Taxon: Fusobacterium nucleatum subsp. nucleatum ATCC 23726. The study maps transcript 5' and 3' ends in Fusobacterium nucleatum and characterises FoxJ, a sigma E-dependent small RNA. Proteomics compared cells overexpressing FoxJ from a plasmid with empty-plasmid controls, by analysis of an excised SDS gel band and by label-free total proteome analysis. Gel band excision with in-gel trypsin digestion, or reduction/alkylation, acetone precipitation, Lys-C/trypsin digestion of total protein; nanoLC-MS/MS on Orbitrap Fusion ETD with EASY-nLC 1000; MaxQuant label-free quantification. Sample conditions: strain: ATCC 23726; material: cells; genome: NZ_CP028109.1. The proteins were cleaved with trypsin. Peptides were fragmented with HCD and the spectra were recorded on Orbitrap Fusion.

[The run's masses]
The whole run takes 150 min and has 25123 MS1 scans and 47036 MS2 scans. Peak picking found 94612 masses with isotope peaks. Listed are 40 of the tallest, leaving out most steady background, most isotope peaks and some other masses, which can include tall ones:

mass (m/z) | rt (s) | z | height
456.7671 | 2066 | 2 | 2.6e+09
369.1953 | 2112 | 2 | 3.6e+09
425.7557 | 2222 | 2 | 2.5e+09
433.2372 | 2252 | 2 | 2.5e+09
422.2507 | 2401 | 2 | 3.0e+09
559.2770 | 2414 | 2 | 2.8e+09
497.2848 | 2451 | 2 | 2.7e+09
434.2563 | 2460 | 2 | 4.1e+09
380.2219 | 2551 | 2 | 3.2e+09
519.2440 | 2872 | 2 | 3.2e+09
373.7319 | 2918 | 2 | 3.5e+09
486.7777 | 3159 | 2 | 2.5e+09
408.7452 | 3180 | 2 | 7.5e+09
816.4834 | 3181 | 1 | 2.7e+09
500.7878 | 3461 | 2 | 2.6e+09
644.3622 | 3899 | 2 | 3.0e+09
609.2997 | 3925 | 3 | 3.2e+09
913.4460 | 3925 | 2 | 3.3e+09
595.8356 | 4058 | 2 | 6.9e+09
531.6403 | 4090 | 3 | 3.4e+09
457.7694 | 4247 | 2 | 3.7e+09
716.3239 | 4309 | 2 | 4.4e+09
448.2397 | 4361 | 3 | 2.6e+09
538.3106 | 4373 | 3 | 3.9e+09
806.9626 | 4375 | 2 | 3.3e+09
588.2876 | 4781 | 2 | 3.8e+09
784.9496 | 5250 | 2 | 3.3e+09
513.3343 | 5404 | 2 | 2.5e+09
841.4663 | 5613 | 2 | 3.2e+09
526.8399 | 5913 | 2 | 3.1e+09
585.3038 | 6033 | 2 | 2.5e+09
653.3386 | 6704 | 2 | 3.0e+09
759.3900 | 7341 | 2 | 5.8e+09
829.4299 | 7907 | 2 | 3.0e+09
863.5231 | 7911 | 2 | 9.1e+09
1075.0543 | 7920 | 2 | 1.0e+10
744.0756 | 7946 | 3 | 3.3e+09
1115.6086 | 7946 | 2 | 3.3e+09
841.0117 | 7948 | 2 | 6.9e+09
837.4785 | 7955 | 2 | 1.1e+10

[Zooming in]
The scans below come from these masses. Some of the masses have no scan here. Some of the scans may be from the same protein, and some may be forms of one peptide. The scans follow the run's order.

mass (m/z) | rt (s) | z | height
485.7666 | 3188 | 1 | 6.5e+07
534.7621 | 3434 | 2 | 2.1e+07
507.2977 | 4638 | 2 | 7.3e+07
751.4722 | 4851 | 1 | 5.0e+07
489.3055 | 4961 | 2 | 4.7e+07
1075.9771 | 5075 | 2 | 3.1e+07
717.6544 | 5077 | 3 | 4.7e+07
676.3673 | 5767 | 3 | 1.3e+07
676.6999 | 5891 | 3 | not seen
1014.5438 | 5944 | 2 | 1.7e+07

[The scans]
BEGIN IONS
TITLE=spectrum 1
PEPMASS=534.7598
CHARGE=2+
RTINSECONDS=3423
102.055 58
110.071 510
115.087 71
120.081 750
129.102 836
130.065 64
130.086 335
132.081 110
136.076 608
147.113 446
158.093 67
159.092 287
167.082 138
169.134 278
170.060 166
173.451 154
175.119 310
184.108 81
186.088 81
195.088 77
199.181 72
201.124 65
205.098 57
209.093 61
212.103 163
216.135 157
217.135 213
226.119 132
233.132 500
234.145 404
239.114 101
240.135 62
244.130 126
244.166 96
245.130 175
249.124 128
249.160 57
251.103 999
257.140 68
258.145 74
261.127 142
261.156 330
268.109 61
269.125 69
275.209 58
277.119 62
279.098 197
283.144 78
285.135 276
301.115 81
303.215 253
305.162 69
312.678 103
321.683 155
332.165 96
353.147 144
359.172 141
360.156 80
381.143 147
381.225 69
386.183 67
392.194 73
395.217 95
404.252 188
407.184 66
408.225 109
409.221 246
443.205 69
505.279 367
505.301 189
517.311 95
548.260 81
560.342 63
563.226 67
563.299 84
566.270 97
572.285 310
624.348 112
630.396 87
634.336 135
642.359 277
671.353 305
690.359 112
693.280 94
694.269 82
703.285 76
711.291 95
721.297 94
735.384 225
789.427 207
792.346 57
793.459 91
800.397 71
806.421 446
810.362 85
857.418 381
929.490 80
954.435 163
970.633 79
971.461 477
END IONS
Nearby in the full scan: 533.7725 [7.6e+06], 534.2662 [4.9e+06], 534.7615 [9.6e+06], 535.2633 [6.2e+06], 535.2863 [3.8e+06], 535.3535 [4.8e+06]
Peak annotations: imm. E (102.055), imm. F (120.081), imm. Y (136.076), y1-NH3 (158.093), y1 (175.119), a2 (184.108), b2 (212.103), b3 (269.125), int(NGE) (301.115), y2-NH3 (305.162), b4-NH3 (381.143), y3-NH3 (392.194), y3 (409.221), y4 (572.285), y5 (671.353), y6 (800.397), y7 (857.418), y8-NH3 (954.435), y8 (971.461)
Rank 1: PNGEVYSFR (confidence 0.99)
Protein: Multifunctional fusion protein (rph, D5RCS6)

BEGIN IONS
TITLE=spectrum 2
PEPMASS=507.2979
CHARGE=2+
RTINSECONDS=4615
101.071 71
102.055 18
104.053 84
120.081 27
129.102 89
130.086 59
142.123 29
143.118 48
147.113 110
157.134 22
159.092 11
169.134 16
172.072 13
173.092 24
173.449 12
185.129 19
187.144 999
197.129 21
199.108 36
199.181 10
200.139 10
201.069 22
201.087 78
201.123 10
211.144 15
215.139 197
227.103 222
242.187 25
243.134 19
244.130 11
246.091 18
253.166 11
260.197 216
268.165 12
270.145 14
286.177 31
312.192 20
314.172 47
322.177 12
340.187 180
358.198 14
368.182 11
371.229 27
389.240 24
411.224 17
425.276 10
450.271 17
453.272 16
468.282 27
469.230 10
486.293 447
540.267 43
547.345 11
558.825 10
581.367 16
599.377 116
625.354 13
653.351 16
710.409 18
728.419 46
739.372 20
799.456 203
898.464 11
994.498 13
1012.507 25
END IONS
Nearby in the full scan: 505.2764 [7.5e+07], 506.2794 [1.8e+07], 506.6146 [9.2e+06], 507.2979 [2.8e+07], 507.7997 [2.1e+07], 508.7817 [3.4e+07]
Peak annotations: imm. E (102.055), y1-H2O (129.102), y1-NH3 (130.086), y1 (147.113), int(LA-CO) (157.134), int(AE-CO) (173.092), int(LA) (185.129), a2 (187.144), b2-H2O (197.129), int(PE-CO) (199.108), int(AE) (201.087), int(LP) (211.144), b2 (215.139), int(PE) (227.103), y2-H2O (242.187), int(EL) (243.134), y2 (260.197), b3-H2O (268.165), b3 (286.177), int(LAE) (314.172), int(ELP-H2O) (322.177), int(ELP) (340.187), y3-H2O (371.229), y3 (389.240), int(AELP) (411.224), int(LPEL) (453.272), y4-H2O (468.282), int(ELPE) (469.230), y4 (486.293), y5-H2O (581.367), y5 (599.377), b6 (625.354), y6-H2O (710.409), y6 (728.419), y7 (799.456)
Rank 1: TLAELPELK (confidence 0.99)
Protein: Multifunctional fusion protein (rph, D5RCS6)

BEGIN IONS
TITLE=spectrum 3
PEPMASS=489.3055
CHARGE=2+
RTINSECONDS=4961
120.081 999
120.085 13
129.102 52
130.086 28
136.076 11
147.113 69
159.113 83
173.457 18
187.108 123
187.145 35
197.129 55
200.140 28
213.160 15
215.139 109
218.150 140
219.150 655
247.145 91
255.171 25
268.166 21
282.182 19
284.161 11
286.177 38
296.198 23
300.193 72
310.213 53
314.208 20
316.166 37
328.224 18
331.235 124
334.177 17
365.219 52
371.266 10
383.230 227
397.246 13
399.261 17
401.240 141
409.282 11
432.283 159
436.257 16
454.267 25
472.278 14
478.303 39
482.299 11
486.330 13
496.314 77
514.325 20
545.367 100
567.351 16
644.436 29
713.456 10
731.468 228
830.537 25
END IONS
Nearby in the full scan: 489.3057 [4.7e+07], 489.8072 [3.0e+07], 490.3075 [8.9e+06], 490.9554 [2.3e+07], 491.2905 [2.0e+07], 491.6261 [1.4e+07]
Peak annotations: imm. F (120.081), y1-H2O (129.102), y1-NH3 (130.086), y1 (147.113), int(VS-CO) (159.113), int(VS) (187.108), int(IT-CO) (187.145), int(IT-H2O) (197.129), y2-H2O (200.140), int(VI) (213.160), int(IT) (215.139), y2 (218.150), a2 (219.150), b2 (247.145), int(VSV-H2O) (268.166), int(SVI-H2O) (282.182), int(VSV) (286.177), int(SVI) (300.193), int(ITL-H2O) (310.213), y3-NH3 (314.208), b3-H2O (316.166), int(ITL) (328.224), y3 (331.235), b3 (334.177), int(VSVI) (399.261), int(SVIT) (401.240), y4 (432.283), y5 (545.367), y6 (644.436), y7-H2O (713.456), y7 (731.468), y8 (830.537)
Rank 1: FVSVITLAK (confidence 0.99)
Protein: Multifunctional fusion protein (rph, D5RCS6)

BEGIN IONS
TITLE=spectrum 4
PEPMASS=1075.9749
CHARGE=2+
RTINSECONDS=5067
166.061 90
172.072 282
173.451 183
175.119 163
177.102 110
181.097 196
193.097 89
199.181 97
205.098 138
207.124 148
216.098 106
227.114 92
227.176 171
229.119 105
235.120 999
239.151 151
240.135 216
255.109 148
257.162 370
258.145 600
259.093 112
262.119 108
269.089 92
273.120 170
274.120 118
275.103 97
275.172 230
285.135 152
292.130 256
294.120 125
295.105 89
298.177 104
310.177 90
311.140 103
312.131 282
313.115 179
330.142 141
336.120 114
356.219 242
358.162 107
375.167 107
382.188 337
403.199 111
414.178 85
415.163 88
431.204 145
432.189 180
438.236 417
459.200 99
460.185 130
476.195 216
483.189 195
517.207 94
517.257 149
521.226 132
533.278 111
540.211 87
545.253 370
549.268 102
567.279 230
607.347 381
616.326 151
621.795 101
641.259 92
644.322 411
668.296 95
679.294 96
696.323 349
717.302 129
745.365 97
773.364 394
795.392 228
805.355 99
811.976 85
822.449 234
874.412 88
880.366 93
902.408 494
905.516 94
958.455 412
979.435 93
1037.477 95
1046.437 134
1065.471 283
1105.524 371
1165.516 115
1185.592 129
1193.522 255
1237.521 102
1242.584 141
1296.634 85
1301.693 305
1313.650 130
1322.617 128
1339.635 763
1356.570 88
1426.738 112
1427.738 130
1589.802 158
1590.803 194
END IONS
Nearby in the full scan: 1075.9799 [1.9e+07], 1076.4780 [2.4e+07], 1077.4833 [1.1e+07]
Peak annotations: b2 (172.072), b3-H2O (255.109), y2-H2O (257.162), y2-NH3 (258.145), int(GFG) (262.119), b3 (273.120), y2 (275.172), b4-H2O (312.131), b4-NH3 (313.115), b4 (330.142), int(GYD) (336.120), int(VEE) (358.162), int(PHF) (382.188), y3 (438.236), b5-H2O (459.200), b5-NH3 (460.185), int(FGYD) (483.189), b6-NH3 (517.207), int(YVEE) (521.226), int(PHFY) (545.253), y4-H2O (549.268), y4 (567.279), y9++ (621.795), int(PHFYV) (644.322), y5 (696.323), int(PHFYVE) (773.364), y6 (795.392), y14-H2O++ (902.408), y7 (958.455), b10 (1046.437), y8 (1105.524), y9 (1242.584), y10-NH3 (1322.617), y10 (1339.635), b12 (1356.570)
Rank 1: GNTGFGYDPHFYVEEYQK (confidence 0.99)
Protein: Multifunctional fusion protein (rph, D5RCS6)

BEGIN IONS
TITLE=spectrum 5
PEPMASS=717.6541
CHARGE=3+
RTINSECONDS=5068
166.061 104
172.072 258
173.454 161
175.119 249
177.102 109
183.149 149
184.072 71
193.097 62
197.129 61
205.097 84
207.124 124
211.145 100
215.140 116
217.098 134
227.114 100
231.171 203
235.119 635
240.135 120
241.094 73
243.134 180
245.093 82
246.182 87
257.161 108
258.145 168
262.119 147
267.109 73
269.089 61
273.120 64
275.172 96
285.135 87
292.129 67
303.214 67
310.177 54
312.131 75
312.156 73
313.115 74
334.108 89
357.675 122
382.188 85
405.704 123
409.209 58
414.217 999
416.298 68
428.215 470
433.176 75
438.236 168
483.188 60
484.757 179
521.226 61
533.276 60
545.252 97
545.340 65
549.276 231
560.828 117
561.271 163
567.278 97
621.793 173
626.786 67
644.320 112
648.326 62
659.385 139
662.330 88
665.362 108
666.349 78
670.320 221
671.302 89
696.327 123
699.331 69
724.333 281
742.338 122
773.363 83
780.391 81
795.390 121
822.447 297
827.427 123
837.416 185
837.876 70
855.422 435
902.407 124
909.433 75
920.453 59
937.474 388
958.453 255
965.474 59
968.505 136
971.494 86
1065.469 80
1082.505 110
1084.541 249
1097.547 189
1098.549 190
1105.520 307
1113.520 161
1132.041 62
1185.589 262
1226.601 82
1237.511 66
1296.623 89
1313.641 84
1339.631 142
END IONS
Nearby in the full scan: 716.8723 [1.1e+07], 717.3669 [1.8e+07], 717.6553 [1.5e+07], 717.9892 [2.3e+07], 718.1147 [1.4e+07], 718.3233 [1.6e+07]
The same neutral mass as scan 4, in a different charge state and at about the same time. Shared peaks include that scan's y3, y4, y5, y6, y7, y8, y9++ and y10.
Peak annotations: b2 (172.072), y2-H2O (257.161), y2-NH3 (258.145), b3 (273.120), y2 (275.172), b4-H2O (312.131), b4-NH3 (313.115), y3 (438.236), y4 (567.278), y9++ (621.793), y10++ (670.320), y5 (696.327), y6 (795.390), y13++ (837.876), y14-H2O++ (902.407), y7 (958.453), y8 (1105.520), y10 (1339.631)
Rank 1: GNTGFGYDPHFYVEEYQK (confidence 0.99)
Protein: Multifunctional fusion protein (rph, D5RCS6)

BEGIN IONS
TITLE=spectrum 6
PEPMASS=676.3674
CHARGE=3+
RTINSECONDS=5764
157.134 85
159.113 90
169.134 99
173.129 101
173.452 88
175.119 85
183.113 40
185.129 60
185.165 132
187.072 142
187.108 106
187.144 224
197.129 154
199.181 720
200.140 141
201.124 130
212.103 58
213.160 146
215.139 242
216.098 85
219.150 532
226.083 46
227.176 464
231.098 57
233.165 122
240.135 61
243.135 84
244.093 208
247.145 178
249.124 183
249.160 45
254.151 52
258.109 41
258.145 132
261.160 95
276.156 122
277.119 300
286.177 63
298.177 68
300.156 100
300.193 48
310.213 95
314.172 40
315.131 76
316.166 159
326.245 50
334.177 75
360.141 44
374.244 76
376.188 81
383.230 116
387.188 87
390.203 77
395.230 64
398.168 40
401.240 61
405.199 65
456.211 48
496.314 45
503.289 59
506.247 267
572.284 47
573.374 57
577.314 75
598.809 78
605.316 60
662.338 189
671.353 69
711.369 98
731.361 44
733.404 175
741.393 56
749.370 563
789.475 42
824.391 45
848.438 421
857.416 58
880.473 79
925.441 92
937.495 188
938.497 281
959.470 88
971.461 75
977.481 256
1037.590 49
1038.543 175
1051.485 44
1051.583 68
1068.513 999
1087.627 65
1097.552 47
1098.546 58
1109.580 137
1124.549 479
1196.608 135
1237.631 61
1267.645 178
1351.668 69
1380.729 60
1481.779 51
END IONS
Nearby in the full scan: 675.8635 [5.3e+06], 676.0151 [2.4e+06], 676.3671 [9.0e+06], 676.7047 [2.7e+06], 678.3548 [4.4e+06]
Relative to scan 1, this peptide measures about 958.58 Da heavier. The peaks in common include that scan's y1, y4, y5, y7 and y8.
Peak annotations: y1 (175.119), a2 (219.150), b2 (247.145), int(VSV) (286.177), int(SVI) (300.193), b3-H2O (316.166), b3 (334.177), int(PNGE) (398.168), int(SVIT) (401.240), y4 (572.284), y10++ (598.809), y5 (671.353), y13++ (741.393), y7 (857.416), y8 (971.461), y9-NH3 (1051.485), y9 (1068.513), y10 (1196.608), y11 (1267.645), y12 (1380.729), y13 (1481.779)
Rank 1: FVSVITLAKPNGEVYSFR (confidence 0.90)
Protein: Multifunctional fusion protein (rph, D5RCS6)
Likely co-fragmented peptide: ILFEVSGVTEEK/2 at m/z 675.86, with b2 (227.176), y2 (276.156), b3 (374.244), y3 (405.199), b4 (503.289), y4 (506.247), y5 (605.316), y6 (662.338), y7 (749.370), y8 (848.438), y9 (977.481), y10 (1124.549), y11 (1237.631)

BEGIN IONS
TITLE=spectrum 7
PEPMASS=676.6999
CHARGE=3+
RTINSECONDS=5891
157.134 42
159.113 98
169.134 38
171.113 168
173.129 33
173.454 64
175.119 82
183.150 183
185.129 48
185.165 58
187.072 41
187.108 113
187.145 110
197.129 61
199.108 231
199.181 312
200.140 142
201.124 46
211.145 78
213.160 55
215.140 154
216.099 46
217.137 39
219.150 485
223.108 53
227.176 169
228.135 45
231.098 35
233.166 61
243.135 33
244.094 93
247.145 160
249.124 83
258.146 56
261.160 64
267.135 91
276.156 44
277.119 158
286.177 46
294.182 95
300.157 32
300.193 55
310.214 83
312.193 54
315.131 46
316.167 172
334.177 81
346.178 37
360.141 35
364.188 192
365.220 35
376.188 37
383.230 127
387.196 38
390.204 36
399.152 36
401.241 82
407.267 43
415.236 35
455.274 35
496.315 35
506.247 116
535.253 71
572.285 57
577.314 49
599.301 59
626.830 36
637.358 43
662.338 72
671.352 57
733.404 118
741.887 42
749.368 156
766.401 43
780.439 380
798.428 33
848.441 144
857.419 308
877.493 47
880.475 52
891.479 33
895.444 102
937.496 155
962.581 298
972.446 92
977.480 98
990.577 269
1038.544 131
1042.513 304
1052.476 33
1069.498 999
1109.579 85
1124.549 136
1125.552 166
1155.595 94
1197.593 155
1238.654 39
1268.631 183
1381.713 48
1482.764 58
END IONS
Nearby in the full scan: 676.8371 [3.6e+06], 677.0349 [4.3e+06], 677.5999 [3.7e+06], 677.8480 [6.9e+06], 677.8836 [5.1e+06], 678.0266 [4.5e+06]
Relative to scan 6, the neutral mass is about 1.00 Da heavier. Shared peaks include that scan's b2, b3, y1, y4, y5 and y7. Moved by the same mass, divided by the ion's charge: that scan's y8 to 972.446, y9 to 1069.498, y10 to 1197.593, y10++ to 599.301, y11 to 1268.631.
Peak annotations: y1 (175.119), a2 (219.150), b2 (247.145), int(VSV) (286.177), int(SVI) (300.193), b3-H2O (316.167), b3 (334.177), int(PN[Deamidated]GE) (399.152), int(SVIT) (401.241), b4-H2O (415.236), y9++ (535.253), y4 (572.285), y10++ (599.301), y5 (671.352), y13++ (741.887), y14++ (798.428), y7 (857.419), y16++ (891.479), y8 (972.446), y9-NH3 (1052.476), y9 (1069.498), y10 (1197.593), y11 (1268.631), y12 (1381.713), y13 (1482.764)
Rank 1: FVSVITLAKPN[Deamidated]GEVYSFR (confidence 0.99)
Protein: Multifunctional fusion protein (rph, D5RCS6)

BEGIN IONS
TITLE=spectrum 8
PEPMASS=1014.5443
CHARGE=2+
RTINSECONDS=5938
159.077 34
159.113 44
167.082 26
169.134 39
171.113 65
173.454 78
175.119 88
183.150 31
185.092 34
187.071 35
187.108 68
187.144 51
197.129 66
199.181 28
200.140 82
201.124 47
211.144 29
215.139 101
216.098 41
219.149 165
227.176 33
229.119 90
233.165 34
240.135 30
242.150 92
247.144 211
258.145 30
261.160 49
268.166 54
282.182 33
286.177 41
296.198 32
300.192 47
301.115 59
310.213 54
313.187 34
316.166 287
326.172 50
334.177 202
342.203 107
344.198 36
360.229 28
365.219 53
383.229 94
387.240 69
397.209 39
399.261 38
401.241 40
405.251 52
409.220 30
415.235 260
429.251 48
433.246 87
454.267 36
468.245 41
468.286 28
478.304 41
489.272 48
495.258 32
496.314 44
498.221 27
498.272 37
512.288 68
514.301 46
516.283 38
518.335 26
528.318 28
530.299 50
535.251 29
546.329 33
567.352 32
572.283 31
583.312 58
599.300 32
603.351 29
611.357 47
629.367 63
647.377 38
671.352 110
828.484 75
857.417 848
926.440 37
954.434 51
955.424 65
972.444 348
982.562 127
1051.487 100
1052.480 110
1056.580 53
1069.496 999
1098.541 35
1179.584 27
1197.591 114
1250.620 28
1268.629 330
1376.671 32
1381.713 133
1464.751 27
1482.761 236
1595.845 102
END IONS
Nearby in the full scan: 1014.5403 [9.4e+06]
The same neutral mass as scan 7, at another charge. The peaks in common include scan 7's y8, y9, y9++, y10, y10++, y11, y12 and y13.
Peak annotations: int(GE-CO) (159.077), int(VS-CO) (159.113), y1 (175.119), int(GE) (187.071), int(VS) (187.108), int(IT-CO) (187.144), int(IT-H2O) (197.129), int(AK) (200.140), int(EV-CO) (201.124), int(IT) (215.139), a2 (219.149), int(EV) (229.119), b2 (247.144), int(VSV-H2O) (268.166), int(SVI-H2O) (282.182), int(VSV) (286.177), int(SVI) (300.192), b3-H2O (316.166), b3 (334.177), int(VSVI) (399.261), int(SVIT) (401.241), a4 (405.251), y3 (409.220), b4-H2O (415.235), b4 (433.246), int(PN[Deamidated]GEV) (498.221), a5 (518.335), b5-H2O (528.318), y9++ (535.251), b5 (546.329), y4 (572.283), y10++ (599.300), b6-H2O (629.367), b6 (647.377), y5 (671.352), y7 (857.417), y8-H2O (954.434), y8-NH3 (955.424), y8 (972.444), y9-H2O (1051.487), y9 (1069.496), y10-H2O (1179.584), y10 (1197.591), y11-H2O (1250.620), y11 (1268.629), y12 (1381.713), y13-H2O (1464.751), y13 (1482.761), y14 (1595.845)
Rank 1: FVSVITLAKPN[Deamidated]GEVYSFR (confidence 0.99)
Protein: Multifunctional fusion protein (rph, D5RCS6)

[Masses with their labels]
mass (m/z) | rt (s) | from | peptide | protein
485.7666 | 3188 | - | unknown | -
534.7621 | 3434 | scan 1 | PNGEVYSFR | rph
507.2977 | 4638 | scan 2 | TLAELPELK | rph
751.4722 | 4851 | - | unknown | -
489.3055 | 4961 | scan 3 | FVSVITLAK | rph
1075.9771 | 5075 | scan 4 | GNTGFGYDPHFYVEEYQK | rph
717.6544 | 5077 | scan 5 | GNTGFGYDPHFYVEEYQK | rph
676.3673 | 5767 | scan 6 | FVSVITLAKPNGEVYSFR | rph
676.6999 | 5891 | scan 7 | FVSVITLAKPN[Deamidated]GEVYSFR | rph
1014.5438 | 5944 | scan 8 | FVSVITLAKPN[Deamidated]GEVYSFR | rph

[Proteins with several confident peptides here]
- Scans 1, 2, 3, 4, 5, 6, 7 and 8: 5 peptides of Multifunctional fusion protein (rph, D5RCS6). These scans cover residues 357-374 and 387-413 of its 434 residues.